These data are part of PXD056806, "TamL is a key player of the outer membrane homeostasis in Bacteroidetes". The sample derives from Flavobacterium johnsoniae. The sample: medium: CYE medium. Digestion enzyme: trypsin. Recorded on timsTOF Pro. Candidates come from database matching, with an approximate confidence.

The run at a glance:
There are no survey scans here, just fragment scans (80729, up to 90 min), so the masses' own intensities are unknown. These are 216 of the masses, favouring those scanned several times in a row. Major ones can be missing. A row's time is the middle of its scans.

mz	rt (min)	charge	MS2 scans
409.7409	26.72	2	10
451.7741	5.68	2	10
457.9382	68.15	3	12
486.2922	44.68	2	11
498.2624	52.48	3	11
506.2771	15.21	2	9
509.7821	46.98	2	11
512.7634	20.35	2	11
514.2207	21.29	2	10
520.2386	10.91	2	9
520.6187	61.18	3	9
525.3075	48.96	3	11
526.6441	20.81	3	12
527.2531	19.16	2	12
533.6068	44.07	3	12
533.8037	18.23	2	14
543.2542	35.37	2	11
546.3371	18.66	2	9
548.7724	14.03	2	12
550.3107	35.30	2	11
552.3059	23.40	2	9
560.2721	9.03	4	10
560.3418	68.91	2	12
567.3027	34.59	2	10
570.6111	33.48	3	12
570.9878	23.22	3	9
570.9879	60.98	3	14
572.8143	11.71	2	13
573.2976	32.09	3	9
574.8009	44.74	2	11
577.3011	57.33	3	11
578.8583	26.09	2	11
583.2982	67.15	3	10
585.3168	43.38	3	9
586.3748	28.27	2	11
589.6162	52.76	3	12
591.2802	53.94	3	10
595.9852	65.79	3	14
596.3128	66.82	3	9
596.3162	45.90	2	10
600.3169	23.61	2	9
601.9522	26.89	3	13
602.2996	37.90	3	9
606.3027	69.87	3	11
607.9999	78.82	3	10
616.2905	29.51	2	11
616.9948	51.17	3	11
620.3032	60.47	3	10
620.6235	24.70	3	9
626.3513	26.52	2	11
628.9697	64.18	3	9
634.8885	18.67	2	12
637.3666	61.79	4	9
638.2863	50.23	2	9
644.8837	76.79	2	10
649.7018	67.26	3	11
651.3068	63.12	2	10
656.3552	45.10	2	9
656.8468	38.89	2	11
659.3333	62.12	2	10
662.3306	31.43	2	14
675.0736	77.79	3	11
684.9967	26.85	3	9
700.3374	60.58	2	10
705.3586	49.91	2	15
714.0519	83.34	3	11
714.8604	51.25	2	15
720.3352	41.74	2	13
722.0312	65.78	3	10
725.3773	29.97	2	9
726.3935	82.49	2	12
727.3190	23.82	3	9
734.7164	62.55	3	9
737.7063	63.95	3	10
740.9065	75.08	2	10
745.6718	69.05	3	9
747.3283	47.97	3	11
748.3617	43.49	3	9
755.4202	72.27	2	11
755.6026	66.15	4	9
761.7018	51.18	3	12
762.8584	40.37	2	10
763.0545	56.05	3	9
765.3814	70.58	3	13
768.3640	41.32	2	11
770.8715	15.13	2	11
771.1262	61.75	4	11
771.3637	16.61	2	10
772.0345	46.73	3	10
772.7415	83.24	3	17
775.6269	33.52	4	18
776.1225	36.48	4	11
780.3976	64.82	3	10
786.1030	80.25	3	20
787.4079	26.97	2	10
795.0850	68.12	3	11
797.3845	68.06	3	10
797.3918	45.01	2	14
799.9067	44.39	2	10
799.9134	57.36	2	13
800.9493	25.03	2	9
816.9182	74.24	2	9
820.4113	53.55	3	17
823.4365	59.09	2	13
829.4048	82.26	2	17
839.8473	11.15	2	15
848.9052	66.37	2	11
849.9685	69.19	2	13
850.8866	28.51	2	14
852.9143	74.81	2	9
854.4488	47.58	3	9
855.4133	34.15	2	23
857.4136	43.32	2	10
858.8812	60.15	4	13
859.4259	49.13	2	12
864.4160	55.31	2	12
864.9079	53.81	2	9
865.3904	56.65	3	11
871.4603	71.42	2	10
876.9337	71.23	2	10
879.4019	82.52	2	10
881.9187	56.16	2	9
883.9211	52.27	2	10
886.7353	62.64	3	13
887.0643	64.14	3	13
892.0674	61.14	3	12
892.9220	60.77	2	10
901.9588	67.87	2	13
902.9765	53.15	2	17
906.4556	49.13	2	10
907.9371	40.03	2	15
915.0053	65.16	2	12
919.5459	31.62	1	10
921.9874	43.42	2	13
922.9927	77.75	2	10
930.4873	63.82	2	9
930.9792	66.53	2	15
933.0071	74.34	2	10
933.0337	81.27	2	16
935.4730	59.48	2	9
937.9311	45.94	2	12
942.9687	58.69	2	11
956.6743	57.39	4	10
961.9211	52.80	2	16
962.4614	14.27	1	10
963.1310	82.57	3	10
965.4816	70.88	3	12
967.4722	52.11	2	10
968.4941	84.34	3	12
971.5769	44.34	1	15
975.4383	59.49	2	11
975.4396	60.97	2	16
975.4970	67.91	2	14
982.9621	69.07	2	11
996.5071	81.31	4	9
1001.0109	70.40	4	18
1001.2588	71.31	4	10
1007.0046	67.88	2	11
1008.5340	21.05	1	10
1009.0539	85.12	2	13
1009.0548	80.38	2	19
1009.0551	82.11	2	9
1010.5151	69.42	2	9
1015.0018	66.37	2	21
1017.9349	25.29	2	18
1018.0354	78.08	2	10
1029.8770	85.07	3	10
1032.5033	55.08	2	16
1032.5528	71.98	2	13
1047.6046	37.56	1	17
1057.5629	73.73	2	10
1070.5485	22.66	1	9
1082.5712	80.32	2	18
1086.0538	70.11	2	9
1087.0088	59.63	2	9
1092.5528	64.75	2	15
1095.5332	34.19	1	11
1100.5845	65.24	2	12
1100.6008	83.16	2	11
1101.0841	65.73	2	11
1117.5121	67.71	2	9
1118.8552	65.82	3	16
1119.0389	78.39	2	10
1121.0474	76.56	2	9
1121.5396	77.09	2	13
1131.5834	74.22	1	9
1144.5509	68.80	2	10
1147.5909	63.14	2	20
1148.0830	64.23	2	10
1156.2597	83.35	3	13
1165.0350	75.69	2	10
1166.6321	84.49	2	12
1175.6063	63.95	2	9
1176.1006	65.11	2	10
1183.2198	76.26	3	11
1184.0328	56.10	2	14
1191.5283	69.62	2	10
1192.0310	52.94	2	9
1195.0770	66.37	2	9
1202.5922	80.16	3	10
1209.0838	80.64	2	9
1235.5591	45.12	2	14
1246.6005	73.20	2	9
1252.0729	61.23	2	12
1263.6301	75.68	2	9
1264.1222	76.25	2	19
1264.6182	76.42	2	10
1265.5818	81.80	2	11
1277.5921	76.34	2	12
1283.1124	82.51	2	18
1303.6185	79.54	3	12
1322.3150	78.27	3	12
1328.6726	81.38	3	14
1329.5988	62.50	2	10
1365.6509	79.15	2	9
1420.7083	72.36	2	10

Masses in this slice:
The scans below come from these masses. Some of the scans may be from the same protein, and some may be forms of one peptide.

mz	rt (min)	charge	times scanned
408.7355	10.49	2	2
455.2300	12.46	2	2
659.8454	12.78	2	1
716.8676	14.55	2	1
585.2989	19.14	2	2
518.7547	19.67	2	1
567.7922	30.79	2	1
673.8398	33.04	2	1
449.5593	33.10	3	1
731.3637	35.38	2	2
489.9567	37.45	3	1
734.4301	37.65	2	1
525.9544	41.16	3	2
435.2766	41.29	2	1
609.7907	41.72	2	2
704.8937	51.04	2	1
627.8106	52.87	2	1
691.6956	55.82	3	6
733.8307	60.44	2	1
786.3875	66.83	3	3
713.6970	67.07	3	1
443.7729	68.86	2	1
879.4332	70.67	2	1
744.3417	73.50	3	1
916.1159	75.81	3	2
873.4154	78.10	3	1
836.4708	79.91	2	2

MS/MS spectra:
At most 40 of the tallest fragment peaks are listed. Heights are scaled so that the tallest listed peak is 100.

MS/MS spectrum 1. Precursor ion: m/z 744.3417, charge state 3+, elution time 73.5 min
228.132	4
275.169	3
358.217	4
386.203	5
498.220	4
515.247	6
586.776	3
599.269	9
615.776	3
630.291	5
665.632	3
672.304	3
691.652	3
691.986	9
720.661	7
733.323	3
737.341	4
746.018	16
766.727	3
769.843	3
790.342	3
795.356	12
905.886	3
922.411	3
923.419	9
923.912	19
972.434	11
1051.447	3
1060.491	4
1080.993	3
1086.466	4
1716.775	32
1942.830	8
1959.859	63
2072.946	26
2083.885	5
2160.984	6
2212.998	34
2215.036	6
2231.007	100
Sequence: ASLNEQDYLHSFMSTMTQK 90%
Source protein: Methyl-accepting chemotaxis protein (SAMN05444388_11045, A0A1M5SLD1)
Interpreted peaks: 275.169 -> y2, 386.203 -> b4, 498.220 -> b5-NH3, 515.247 -> b5, 599.269 -> y10(2+), 691.652 -> y17(3+), 720.661 -> y18(3+), 737.341 -> y12(2+), 923.419 -> y15(2+), 923.912 -> y15(2+) iso1, 1060.491 -> y9, 1716.775 -> y14, 1942.830 -> y16-NH3, 1959.859 -> y16, 2072.946 -> y17, 2231.007 -> precursor

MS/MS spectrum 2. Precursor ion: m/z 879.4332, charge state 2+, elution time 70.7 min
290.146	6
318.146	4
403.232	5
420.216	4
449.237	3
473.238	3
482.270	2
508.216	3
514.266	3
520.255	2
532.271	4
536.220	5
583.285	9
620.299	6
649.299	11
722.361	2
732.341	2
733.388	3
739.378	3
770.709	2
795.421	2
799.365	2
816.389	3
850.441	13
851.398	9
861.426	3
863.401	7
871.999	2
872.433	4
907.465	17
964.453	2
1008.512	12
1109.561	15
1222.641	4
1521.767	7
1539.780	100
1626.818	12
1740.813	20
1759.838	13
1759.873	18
Sequence: MSPGYLTTGPGIYWSK 99%
Source protein: DUF3078 domain-containing protein (SAMN05444388_101769, A0A1M5HAW1)
Interpreted peaks: 318.146 -> int(PGY), 520.255 -> int(GIYW), 532.271 -> int(PGYLT), 536.220 -> b5, 583.285 -> y4, 649.299 -> b6, 732.341 -> b7-H2O, 850.441 -> y7, 851.398 -> b8, 907.465 -> y8, 1008.512 -> y9, 1109.561 -> y10, 1222.641 -> y11, 1521.767 -> y14-H2O, 1539.780 -> y14, 1626.818 -> y15

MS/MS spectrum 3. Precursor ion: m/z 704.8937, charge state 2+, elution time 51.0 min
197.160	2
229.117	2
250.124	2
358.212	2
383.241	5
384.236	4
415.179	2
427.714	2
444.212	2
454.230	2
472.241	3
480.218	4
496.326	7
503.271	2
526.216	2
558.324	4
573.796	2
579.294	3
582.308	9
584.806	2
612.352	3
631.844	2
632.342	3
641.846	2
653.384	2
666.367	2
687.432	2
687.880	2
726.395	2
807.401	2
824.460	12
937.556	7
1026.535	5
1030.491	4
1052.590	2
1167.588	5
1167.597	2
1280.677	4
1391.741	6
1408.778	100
Sequence: KIDDLVNDIHVK 99%
Source protein: Methyl-accepting chemotaxis protein (SAMN05444388_11045, A0A1M5SLD1)
Interpreted peaks: 383.241 -> y3, 454.230 -> b4-H2O, 472.241 -> b4, 480.218 -> int(NDIH), 496.326 -> y4, 573.796 -> b10-NH3(2+), 582.308 -> b10(2+), 631.844 -> b11(2+), 632.342 -> y11-NH3(2+), 824.460 -> y7, 937.556 -> y8, 1026.535 -> b9, 1052.590 -> y9, 1167.597 -> y10, 1280.677 -> y11, 1408.778 -> precursor

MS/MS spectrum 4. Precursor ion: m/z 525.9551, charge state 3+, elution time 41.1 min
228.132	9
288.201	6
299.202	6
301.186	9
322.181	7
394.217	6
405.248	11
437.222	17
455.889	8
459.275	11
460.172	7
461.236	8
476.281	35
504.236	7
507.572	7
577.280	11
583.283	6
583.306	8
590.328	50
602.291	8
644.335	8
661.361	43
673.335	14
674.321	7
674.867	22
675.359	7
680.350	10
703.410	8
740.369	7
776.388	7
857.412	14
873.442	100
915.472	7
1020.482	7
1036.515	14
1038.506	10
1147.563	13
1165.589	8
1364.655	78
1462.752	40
Sequence: LNAIKYPDANSTLR 99%
Source protein: Dipeptidyl-peptidase (Fjoh_0416, A5FMW8)
Interpreted peaks: 228.132 -> b2, 288.201 -> y2, 322.181 -> y6-H2O(2+), 405.248 -> int(IKY), 437.222 -> y8(2+), 476.281 -> y4, 590.328 -> y5, 644.335 -> y6-NH3, 661.361 -> y6, 674.867 -> y12(2+), 703.410 -> b6, 776.388 -> y7, 873.442 -> y8, 1036.515 -> y9, 1147.563 -> y10-NH3, 1462.752 -> y13

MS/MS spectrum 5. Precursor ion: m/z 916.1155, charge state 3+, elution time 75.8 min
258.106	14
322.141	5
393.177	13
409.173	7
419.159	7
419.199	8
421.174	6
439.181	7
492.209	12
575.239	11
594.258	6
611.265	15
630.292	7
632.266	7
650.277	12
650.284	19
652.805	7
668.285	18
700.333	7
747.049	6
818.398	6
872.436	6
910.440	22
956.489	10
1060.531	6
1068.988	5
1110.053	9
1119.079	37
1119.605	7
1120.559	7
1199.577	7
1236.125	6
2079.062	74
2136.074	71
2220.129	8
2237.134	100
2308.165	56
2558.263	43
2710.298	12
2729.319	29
Sequence: TSSYATGPANLGNSLIAYFNENDAKK 85% / something unlisted 15%
Source protein: Dipeptidyl-peptidase (Fjoh_0416, A5FMW8)
Interpreted peaks: 258.106 -> b3-H2O, 322.141 -> int(SYA), 393.177 -> int(YATG), 409.173 -> int(SSYA), 421.174 -> b4-H2O, 439.181 -> b4, 492.209 -> b5-H2O, 611.265 -> b6, 650.277 -> b7-H2O, 668.285 -> b7, 818.398 -> y7, 910.440 -> precursor-NH3(3+), 1110.053 -> y21-H2O(2+), 1119.079 -> y21(2+), 1199.577 -> y10, 1236.125 -> y23(2+), 2079.062 -> y19, 2136.074 -> y20, 2220.129 -> y21-NH3, 2237.134 -> y21, 2308.165 -> y22, 2558.263 -> y24

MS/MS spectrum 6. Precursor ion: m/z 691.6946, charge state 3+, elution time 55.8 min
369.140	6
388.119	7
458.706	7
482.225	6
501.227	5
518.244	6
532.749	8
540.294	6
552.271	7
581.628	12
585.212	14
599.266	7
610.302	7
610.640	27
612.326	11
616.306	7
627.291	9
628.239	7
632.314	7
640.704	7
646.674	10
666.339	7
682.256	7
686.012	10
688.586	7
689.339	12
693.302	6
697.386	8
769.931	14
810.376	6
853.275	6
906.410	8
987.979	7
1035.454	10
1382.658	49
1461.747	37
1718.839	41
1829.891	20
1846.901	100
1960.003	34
Sequence: unassigned

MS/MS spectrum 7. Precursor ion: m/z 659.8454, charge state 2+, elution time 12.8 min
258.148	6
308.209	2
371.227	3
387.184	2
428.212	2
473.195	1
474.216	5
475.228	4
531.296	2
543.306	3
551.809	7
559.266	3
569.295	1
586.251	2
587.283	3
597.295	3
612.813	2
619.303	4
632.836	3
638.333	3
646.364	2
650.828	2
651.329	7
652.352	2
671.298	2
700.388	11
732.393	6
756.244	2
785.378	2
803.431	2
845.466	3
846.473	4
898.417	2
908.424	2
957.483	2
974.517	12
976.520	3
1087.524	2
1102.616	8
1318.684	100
Sequence: SEKELIQNTEK 99%
Source protein: DUF3078 domain-containing protein (SAMN05444388_101769, A0A1M5HAW1)
Interpreted peaks: 258.148 -> y2-H2O, 371.227 -> int(KEL), 474.216 -> b4, 543.306 -> y9-NH3(2+), 551.809 -> y9(2+), 569.295 -> b5-H2O, 619.303 -> y5, 650.828 -> precursor-H2O(2+), 651.329 -> precursor-NH3(2+), 700.388 -> b6, 732.393 -> y6, 845.466 -> y7, 957.483 -> y8-NH3, 974.517 -> y8, 1102.616 -> y9, 1318.684 -> precursor

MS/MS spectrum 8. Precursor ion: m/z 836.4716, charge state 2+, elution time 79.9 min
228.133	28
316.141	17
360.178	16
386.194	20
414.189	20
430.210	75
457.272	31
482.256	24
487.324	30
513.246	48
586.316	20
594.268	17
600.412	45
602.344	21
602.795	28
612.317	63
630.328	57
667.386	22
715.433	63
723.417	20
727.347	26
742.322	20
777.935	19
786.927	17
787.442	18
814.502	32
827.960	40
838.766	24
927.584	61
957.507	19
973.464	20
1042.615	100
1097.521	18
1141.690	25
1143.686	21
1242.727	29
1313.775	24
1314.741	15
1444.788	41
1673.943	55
Sequence: VQMATVDIVDIAGLVK 99%
Source protein: Ribosome-binding ATPase YchF (ychF, A5FH20)
Interpreted peaks: 228.133 -> b2, 430.210 -> b4, 487.324 -> y5, 513.246 -> b5-H2O, 600.412 -> y6, 612.317 -> b6-H2O, 630.328 -> b6, 715.433 -> y7, 727.347 -> b7-H2O, 777.935 -> y15-H2O(2+), 786.927 -> y15(2+), 814.502 -> y8, 827.960 -> precursor-NH3(2+), 927.584 -> y9, 957.507 -> b9, 1042.615 -> y10, 1141.690 -> y11, 1242.727 -> y12, 1313.775 -> y13, 1444.788 -> y14

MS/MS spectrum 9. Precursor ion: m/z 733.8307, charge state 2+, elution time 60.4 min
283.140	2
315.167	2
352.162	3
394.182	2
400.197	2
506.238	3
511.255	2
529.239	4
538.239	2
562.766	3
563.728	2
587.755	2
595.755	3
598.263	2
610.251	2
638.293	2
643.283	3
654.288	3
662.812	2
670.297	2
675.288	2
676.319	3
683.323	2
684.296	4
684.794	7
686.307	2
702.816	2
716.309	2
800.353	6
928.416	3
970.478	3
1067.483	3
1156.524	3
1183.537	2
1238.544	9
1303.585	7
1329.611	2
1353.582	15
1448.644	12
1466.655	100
Sequence: LDFYDFSTAEMK 90%
Source protein: Alkyl hydroperoxide reductase/ Thiol specific antioxidant/ Mal allergen (Fjoh_3793, A5FDB7)
Interpreted peaks: 654.288 -> b5, 928.416 -> y8, 1238.544 -> y10, 1353.582 -> y11, 1466.655 -> precursor

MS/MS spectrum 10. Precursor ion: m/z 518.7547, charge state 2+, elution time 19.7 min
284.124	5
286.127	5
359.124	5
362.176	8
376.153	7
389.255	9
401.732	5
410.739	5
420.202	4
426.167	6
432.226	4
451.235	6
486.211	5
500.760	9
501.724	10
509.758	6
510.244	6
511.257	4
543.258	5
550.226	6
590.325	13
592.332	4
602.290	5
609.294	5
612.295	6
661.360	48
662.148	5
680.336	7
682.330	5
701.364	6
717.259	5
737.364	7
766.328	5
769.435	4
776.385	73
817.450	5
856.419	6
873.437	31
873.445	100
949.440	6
Against scan 4, this peptide measures about 539.35 Da lighter. Recurring here: scan 4's y5, y6, y7 and y8.
Sequence: YPDANSTLR 99%
Source protein: Dipeptidyl-peptidase (Fjoh_0416, A5FMW8)
Interpreted peaks: 284.124 -> int(PDA), 376.153 -> b3, 389.255 -> y3, 509.758 -> precursor-H2O(2+), 510.244 -> precursor-NH3(2+), 590.325 -> y5, 661.360 -> y6, 776.385 -> y7, 856.419 -> y8-NH3, 873.445 -> y8

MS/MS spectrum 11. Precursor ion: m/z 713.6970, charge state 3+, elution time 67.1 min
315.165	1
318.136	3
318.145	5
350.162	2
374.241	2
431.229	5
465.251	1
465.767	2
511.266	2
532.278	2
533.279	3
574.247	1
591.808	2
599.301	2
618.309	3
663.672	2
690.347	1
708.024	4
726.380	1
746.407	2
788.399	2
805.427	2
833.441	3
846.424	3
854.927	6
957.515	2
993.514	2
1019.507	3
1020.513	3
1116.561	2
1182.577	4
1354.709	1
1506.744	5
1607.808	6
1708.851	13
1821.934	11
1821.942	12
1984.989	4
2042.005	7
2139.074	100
Sequence: PGYLTTGPGIYWSKDENLK 99%
Source protein: DUF3078 domain-containing protein (SAMN05444388_101769, A0A1M5HAW1)
Interpreted peaks: 318.145 -> b3, 374.241 -> y3, 431.229 -> b4, 532.278 -> b5, 618.309 -> y5, 690.347 -> b7, 708.024 -> precursor-NH3(3+), 746.407 -> y6, 833.441 -> y7, 846.424 -> y15-NH3(2+), 854.927 -> y15(2+), 957.515 -> b10, 1019.507 -> y8, 1020.513 -> y8 iso1, 1182.577 -> y9, 1506.744 -> y13, 1607.808 -> y14, 1708.851 -> y15, 1821.942 -> y16, 1984.989 -> y17, 2042.005 -> y18, 2139.074 -> precursor

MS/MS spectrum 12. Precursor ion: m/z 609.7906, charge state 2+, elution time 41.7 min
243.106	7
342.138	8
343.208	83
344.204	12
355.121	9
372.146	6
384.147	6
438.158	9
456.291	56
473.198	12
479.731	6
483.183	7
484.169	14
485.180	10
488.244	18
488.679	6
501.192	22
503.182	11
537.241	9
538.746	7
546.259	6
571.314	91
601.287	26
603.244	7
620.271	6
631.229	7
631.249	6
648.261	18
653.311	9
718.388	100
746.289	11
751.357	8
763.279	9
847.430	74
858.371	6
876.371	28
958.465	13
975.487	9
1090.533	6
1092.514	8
Sequence: AGDQEFDLPAR 99%
Source protein: Dipeptidyl-peptidase (Fjoh_0416, A5FMW8)
Interpreted peaks: 343.208 -> y3, 355.121 -> b4-NH3, 372.146 -> b4, 456.291 -> y4, 473.198 -> a5, 479.731 -> y8-NH3(2+), 483.183 -> b5-H2O, 484.169 -> b5-NH3, 488.244 -> y8(2+), 501.192 -> b5, 537.241 -> y9-NH3(2+), 571.314 -> y5, 631.229 -> b6-NH3, 648.261 -> b6, 718.388 -> y6, 763.279 -> b7, 847.430 -> y7, 858.371 -> b8-H2O, 876.371 -> b8, 958.465 -> y8-NH3, 975.487 -> y8

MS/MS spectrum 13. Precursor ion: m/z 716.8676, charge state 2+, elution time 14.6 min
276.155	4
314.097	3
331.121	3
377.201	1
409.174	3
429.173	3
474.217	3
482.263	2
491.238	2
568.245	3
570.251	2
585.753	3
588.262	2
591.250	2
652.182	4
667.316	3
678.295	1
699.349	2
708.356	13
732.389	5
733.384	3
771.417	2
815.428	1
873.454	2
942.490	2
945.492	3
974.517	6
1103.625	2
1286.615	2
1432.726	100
Compared with scan 7, the neutral mass is about 114.04 Da heavier. Shared peaks include that scan's y6 and y8. Shifted by that mass: that scan's b4 to 588.262 (b5 here).
Sequence: NSEKELIQNTEK 99%
Source protein: DUF3078 domain-containing protein (SAMN05444388_101769, A0A1M5HAW1)
Interpreted peaks: 276.155 -> y2, 314.097 -> b3-NH3, 331.121 -> b3, 377.201 -> y3, 474.217 -> y4-NH3, 491.238 -> y4, 570.251 -> b5-H2O, 588.262 -> b5, 708.356 -> precursor-NH3(2+), 732.389 -> y6, 942.490 -> b8, 974.517 -> y8, 1286.615 -> b11, 1432.726 -> precursor

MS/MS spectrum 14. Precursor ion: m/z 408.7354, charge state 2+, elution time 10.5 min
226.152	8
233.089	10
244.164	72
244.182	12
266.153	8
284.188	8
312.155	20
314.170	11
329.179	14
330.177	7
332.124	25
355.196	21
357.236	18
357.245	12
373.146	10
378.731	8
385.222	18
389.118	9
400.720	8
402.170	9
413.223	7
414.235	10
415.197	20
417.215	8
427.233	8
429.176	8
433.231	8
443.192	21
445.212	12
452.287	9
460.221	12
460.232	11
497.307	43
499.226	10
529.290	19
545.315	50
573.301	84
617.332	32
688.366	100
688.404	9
Sequence: KAEMLPK 95%
Source protein: Dipeptidyl-peptidase (Fjoh_0416, A5FMW8)
Interpreted peaks: 226.152 -> y2-H2O, 244.164 -> y2, 312.155 -> b3-NH3, 329.179 -> b3, 332.124 -> int(AEM), 357.245 -> y3, 443.192 -> b4-NH3, 445.212 -> int(AEML), 460.221 -> b4, 573.301 -> b5, 617.332 -> y5, 688.366 -> y6

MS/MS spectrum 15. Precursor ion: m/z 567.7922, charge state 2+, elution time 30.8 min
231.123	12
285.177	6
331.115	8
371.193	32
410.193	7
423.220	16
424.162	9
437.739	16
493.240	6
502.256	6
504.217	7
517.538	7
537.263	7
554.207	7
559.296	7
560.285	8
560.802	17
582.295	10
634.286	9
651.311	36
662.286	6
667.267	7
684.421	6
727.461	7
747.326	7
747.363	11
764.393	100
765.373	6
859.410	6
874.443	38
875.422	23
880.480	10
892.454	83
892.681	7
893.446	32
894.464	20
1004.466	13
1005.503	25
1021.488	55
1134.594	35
Sequence: IEQINNFEK 99%
Source protein: Polyphosphate kinase-2-related domain-containing protein (Fjoh_5030, A5F9T8)
Interpreted peaks: 371.193 -> b3, 423.220 -> y3, 537.263 -> y4, 634.286 -> y5-NH3, 651.311 -> y5, 747.363 -> y6-NH3, 764.393 -> y6, 874.443 -> y7-H2O, 875.422 -> y7-NH3, 892.454 -> y7, 1004.466 -> y8-NH3, 1021.488 -> y8

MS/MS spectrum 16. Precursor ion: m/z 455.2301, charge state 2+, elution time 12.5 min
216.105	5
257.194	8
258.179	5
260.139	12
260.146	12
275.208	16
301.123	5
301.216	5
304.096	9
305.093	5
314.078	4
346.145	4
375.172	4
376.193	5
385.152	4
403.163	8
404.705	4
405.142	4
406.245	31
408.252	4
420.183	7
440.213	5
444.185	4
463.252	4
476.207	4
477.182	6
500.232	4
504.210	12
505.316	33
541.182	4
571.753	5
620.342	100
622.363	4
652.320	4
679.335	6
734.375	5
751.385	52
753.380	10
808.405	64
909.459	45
Sequence: TGMDVMKK 99%
Source protein: Dipeptidyl-peptidase (Fjoh_0416, A5FMW8)
Interpreted peaks: 258.179 -> y2-NH3, 275.208 -> y2, 304.096 -> int(GMD), 346.145 -> int(MDV), 376.193 -> y6(2+), 403.163 -> int(GMDV), 404.705 -> y7(2+), 405.142 -> b4, 406.245 -> y3, 477.182 -> int(MDVM), 504.210 -> b5, 505.316 -> y4, 620.342 -> y5, 751.385 -> y6, 808.405 -> y7

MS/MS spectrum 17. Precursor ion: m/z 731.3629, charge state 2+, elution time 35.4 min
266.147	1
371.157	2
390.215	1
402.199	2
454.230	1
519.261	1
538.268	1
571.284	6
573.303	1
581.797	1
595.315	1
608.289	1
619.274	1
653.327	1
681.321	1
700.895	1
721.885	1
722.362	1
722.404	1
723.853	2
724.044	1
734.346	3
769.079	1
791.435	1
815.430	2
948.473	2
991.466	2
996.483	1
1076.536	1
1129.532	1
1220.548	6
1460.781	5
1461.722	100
Sequence: KINDTIEEEGWK 90%
Source protein: DUF3078 domain-containing protein (SAMN05444388_101769, A0A1M5HAW1)
Interpreted peaks: 390.215 -> y3, 454.230 -> b4-NH3, 519.261 -> y4, 722.362 -> precursor-H2O(2+), 991.466 -> y8, 1129.532 -> b10, 1220.548 -> y10, 1461.722 -> precursor

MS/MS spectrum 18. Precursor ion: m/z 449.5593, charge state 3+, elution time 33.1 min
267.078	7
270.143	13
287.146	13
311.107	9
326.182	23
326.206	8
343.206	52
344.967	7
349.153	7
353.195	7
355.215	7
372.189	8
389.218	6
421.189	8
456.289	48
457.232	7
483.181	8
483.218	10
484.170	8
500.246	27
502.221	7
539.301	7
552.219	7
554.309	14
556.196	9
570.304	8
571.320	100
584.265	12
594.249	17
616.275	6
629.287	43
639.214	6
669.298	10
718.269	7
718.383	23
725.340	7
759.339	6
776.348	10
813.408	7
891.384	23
Relative to scan 12, the neutral mass is about 128.09 Da heavier. Shared peaks include scan 12's y3, y4, y5 and y6. Shifted by that mass: scan 12's b4 to 500.246 (b5 here), b5 to 629.287 (b6 here), b6 to 776.348 (b7 here), b7 to 891.384 (b8 here).
Sequence: KAGDQEFDLPAR 99%
Source protein: Dipeptidyl-peptidase (Fjoh_0416, A5FMW8)
Interpreted peaks: 326.182 -> y3-NH3, 343.206 -> y3, 372.189 -> b4, 456.289 -> y4, 483.218 -> b5-NH3, 500.246 -> b5, 571.320 -> y5, 629.287 -> b6, 718.383 -> y6, 759.339 -> b7-NH3, 776.348 -> b7, 891.384 -> b8

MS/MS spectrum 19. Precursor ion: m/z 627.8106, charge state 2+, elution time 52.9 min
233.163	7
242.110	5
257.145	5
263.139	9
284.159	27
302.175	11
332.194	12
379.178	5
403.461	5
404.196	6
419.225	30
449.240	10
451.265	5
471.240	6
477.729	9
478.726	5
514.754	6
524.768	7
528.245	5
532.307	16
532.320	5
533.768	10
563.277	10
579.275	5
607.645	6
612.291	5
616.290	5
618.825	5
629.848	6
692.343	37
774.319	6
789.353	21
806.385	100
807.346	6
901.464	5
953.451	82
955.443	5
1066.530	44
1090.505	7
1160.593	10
Sequence: STLFNC[Carbamidomethyl]LSNAK 99%
Source protein: Ribosome-binding ATPase YchF (ychF, A5FH20)
Interpreted peaks: 284.159 -> b3-H2O, 302.175 -> b3, 332.194 -> y3, 419.225 -> y4, 449.240 -> b4, 524.768 -> y9-H2O(2+), 532.307 -> y5, 533.768 -> y9(2+), 563.277 -> b5, 692.343 -> y6, 789.353 -> y7-NH3, 806.385 -> y7, 953.451 -> y8, 1066.530 -> y9, 1090.505 -> b10-H2O

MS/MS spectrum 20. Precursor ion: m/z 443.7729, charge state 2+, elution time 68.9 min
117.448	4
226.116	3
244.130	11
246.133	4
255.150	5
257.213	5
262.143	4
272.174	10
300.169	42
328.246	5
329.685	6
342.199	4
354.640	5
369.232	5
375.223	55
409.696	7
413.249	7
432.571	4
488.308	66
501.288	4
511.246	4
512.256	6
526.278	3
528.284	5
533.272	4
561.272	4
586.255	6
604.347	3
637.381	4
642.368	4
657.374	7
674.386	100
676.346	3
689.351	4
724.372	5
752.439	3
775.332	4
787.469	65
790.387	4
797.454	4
Sequence: VLWLIDK 75% / VLWIIDK 20%
Source protein: Dipeptidyl-peptidase (Fjoh_0416, A5FMW8)
Interpreted peaks, assuming the first: 244.130 -> y2-H2O, 262.143 -> y2, 272.174 -> int(LW-CO), 300.169 -> int(LW), 342.199 -> int(LID), 375.223 -> y3, 488.308 -> y4, 528.284 -> int(WLID), 674.386 -> y5, 787.469 -> y6

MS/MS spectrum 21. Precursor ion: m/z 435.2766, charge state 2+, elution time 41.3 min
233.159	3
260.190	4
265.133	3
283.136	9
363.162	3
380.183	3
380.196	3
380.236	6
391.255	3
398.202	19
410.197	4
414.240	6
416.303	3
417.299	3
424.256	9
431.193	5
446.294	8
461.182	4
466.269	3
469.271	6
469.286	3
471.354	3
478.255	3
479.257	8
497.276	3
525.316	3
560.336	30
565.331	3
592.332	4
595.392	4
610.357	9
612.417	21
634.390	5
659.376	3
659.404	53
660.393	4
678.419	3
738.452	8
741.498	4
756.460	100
Sequence: LPVNSVLK 99%
Source protein: Methyl-accepting chemotaxis protein (SAMN05444388_11045, A0A1M5SLD1)
Interpreted peaks: 398.202 -> int(PVNS), 424.256 -> b4, 446.294 -> y4, 560.336 -> y5, 610.357 -> b6, 659.404 -> y6, 738.452 -> y7-H2O, 756.460 -> y7

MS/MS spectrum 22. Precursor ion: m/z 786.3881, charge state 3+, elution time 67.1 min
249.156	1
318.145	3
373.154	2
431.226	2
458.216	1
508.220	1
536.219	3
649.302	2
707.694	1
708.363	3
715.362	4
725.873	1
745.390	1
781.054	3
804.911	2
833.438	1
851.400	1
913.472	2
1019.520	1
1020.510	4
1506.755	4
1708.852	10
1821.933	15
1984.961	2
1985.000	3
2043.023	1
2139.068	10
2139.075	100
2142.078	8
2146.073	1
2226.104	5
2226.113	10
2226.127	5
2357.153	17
Compared with scan 11, the neutral mass is about 218.07 Da heavier. Recurring here: that scan's y7, y8, y13, y15, y16 and y17. Moved by the same mass: that scan's b3 to 536.219 (b5 here), b4 to 649.302 (b6 here).
Sequence: MSPGYLTTGPGIYWSKDENLK 90%
Source protein: DUF3078 domain-containing protein (SAMN05444388_101769, A0A1M5HAW1)
Interpreted peaks: 318.145 -> int(PGY), 373.154 -> b4, 431.226 -> int(PGYL), 508.220 -> a5, 536.219 -> b5, 649.302 -> b6, 833.438 -> y7, 851.400 -> b8, 1019.520 -> y8, 1506.755 -> y13, 1708.852 -> y15, 1821.933 -> y16, 1985.000 -> y17, 2139.075 -> y19, 2226.104 -> y20, 2357.153 -> precursor

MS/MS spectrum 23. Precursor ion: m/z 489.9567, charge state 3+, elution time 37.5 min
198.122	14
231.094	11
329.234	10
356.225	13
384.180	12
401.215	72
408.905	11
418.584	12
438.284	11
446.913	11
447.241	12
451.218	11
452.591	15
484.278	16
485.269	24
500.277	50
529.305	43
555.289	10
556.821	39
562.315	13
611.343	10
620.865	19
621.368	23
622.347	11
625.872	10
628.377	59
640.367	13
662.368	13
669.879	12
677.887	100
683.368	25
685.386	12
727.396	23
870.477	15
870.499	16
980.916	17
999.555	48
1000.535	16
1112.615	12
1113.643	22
Sequence: INKLEELVKPER 99%
Source protein: Ribosome-binding ATPase YchF (ychF, A5FH20)
Interpreted peaks: 356.225 -> b3, 401.215 -> y3, 484.278 -> precursor-NH3(3+), 485.269 -> int(NKLE), 500.277 -> y8(2+), 529.305 -> y4, 556.821 -> y9(2+), 611.343 -> y5-NH3, 620.865 -> y10(2+), 621.368 -> y10(2+) iso1, 628.377 -> y5, 677.887 -> y11(2+), 727.396 -> b6, 870.499 -> y7, 999.555 -> y8, 1112.615 -> y9

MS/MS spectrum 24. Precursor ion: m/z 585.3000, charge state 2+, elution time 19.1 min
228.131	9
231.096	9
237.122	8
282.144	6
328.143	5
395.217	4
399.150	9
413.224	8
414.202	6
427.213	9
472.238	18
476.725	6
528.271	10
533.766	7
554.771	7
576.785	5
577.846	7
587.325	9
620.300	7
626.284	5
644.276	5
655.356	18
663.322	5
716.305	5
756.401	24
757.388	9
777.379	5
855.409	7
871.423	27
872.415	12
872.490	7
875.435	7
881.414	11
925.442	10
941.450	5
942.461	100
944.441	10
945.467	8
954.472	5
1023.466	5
Sequence: NLADTEITHR 99%
Source protein: Transmembrane protein (Fjoh_3949, A5FCV4)
Interpreted peaks: 228.131 -> b2, 231.096 -> int(TE), 282.144 -> b3-NH3, 395.217 -> y3-H2O, 413.224 -> y3, 414.202 -> b4, 427.213 -> y7-H2O(2+), 528.271 -> y9(2+), 576.785 -> precursor-NH3(2+), 626.284 -> b6-H2O, 644.276 -> b6, 655.356 -> y5, 756.401 -> y6, 871.423 -> y7, 925.442 -> y8-NH3, 942.461 -> y8

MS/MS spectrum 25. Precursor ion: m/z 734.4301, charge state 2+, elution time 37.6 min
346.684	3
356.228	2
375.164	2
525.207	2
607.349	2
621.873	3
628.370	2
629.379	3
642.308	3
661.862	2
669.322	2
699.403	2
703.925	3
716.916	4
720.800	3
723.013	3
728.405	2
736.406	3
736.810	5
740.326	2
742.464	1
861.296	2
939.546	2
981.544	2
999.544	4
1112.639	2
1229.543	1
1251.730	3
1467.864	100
The same neutral mass as scan 23, at another charge and at about the same time. Shared peaks include scan 23's b3, y5 and y8.
Sequence: INKLEELVKPER 90%
Source protein: Ribosome-binding ATPase YchF (ychF, A5FH20)
Interpreted peaks: 356.228 -> b3, 628.370 -> y5, 939.546 -> b8, 999.544 -> y8

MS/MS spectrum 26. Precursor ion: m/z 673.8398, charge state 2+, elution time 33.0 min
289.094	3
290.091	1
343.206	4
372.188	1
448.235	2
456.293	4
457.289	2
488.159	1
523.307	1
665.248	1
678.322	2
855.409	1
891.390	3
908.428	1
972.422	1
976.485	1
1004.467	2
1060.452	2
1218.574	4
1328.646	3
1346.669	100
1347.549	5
The same neutral mass as scan 18, in a different charge state and at about the same time. The peaks in common include scan 18's b4, b8, y3 and y4.
Sequence: KAGDQEFDLPAR 90%
Source protein: Dipeptidyl-peptidase (Fjoh_0416, A5FMW8)
Interpreted peaks: 343.206 -> y3, 372.188 -> b4, 456.293 -> y4, 891.390 -> b8, 1004.467 -> b9, 1218.574 -> y11, 1346.669 -> precursor

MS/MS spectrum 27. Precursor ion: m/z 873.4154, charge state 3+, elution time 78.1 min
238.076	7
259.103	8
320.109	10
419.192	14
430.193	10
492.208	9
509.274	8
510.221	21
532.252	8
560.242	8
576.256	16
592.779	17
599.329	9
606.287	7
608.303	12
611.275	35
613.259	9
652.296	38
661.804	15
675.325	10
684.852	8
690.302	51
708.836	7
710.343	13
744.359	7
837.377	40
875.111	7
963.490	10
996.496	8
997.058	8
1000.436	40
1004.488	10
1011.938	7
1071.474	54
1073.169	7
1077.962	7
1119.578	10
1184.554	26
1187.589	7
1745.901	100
Compared with scan 5, this peptide measures about 128.10 Da lighter. Recurring here: that scan's b6. Moved by the same mass: scan 5's y7 to 690.302 (y6 here), y10 to 1071.474 (y9 here).
Sequence: TSSYATGPANLGNSLIAYFNENDAK 90%
Source protein: Dipeptidyl-peptidase (Fjoh_0416, A5FMW8)
Interpreted peaks: 259.103 -> int(GNS), 419.192 -> y7(2+), 430.193 -> y4-NH3, 492.208 -> b5-H2O, 510.221 -> b5, 576.256 -> y5, 592.779 -> y10(2+), 611.275 -> b6, 690.302 -> y6, 837.377 -> y7, 1000.436 -> y8, 1004.488 -> y19(2+), 1071.474 -> y9, 1184.554 -> y10

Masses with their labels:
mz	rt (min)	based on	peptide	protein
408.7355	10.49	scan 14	KAEMLPK	Dipeptidyl-peptidase (A5FMW8)
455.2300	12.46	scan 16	TGMDVMKK	Dipeptidyl-peptidase (A5FMW8)
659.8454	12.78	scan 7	SEKELIQNTEK	DUF3078 domain-containing protein (A0A1M5HAW1)
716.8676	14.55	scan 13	NSEKELIQNTEK	DUF3078 domain-containing protein (A0A1M5HAW1)
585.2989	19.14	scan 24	NLADTEITHR	Transmembrane protein (A5FCV4)
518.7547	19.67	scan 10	YPDANSTLR	Dipeptidyl-peptidase (A5FMW8)
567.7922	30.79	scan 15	IEQINNFEK	Polyphosphate kinase-2-related domain-containing protein (A5F9T8)
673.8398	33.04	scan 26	KAGDQEFDLPAR	Dipeptidyl-peptidase (A5FMW8)
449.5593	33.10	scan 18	KAGDQEFDLPAR	Dipeptidyl-peptidase (A5FMW8)
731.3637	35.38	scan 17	KINDTIEEEGWK	DUF3078 domain-containing protein (A0A1M5HAW1)
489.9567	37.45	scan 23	INKLEELVKPER	ychF
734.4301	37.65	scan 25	INKLEELVKPER	ychF
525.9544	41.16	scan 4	LNAIKYPDANSTLR	Dipeptidyl-peptidase (A5FMW8)
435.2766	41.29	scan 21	LPVNSVLK	Methyl-accepting chemotaxis protein (A0A1M5SLD1)
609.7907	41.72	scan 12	AGDQEFDLPAR	Dipeptidyl-peptidase (A5FMW8)
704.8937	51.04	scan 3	KIDDLVNDIHVK	Methyl-accepting chemotaxis protein (A0A1M5SLD1)
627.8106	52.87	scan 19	STLFNC[Carbamidomethyl]LSNAK	ychF
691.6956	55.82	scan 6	no label	-
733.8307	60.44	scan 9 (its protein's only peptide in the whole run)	LDFYDFSTAEMK	Alkyl hydroperoxide reductase/ Thiol specific antioxidant/ Mal allergen (A5FDB7) (rests on one peptide)
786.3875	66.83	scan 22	MSPGYLTTGPGIYWSKDENLK	DUF3078 domain-containing protein (A0A1M5HAW1)
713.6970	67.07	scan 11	PGYLTTGPGIYWSKDENLK	DUF3078 domain-containing protein (A0A1M5HAW1)
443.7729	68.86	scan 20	VLWLIDK (I or L uncertain)	Dipeptidyl-peptidase (A5FMW8)
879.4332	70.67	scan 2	MSPGYLTTGPGIYWSK	DUF3078 domain-containing protein (A0A1M5HAW1)
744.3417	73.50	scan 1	ASLNEQDYLHSFMSTMTQK	Methyl-accepting chemotaxis protein (A0A1M5SLD1)
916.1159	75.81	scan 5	TSSYATGPANLGNSLIAYFNENDAKK	Dipeptidyl-peptidase (A5FMW8)
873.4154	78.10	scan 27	TSSYATGPANLGNSLIAYFNENDAK	Dipeptidyl-peptidase (A5FMW8)
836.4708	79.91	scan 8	VQMATVDIVDIAGLVK	ychF

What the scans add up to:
- Scans 1, 3 and 21: 3 peptides of Methyl-accepting chemotaxis protein (SAMN05444388_11045, A0A1M5SLD1). These scans cover residues 5-23, 233-240 and 267-278 of its 284 residues.
- Scans 2, 7, 11, 13, 17 and 22: 6 peptides of DUF3078 domain-containing protein (SAMN05444388_101769, A0A1M5HAW1). These scans cover residues 21-32, 36-47 and 166-186 of its 316 residues.
- Scans 4, 5, 10, 12, 14, 16, 18, 20, 26 and 27: 9 peptides of Dipeptidyl-peptidase (Fjoh_0416, A5FMW8). These scans cover residues 298-305, 397-428, 557-570, 603-614 and 693-699 of its 714 residues.
- Scans 8, 19, 23 and 25: 3 peptides of Ribosome-binding ATPase YchF (ychF, A5FH20). These scans cover residues 14-24 and 49-76 of its 364 residues.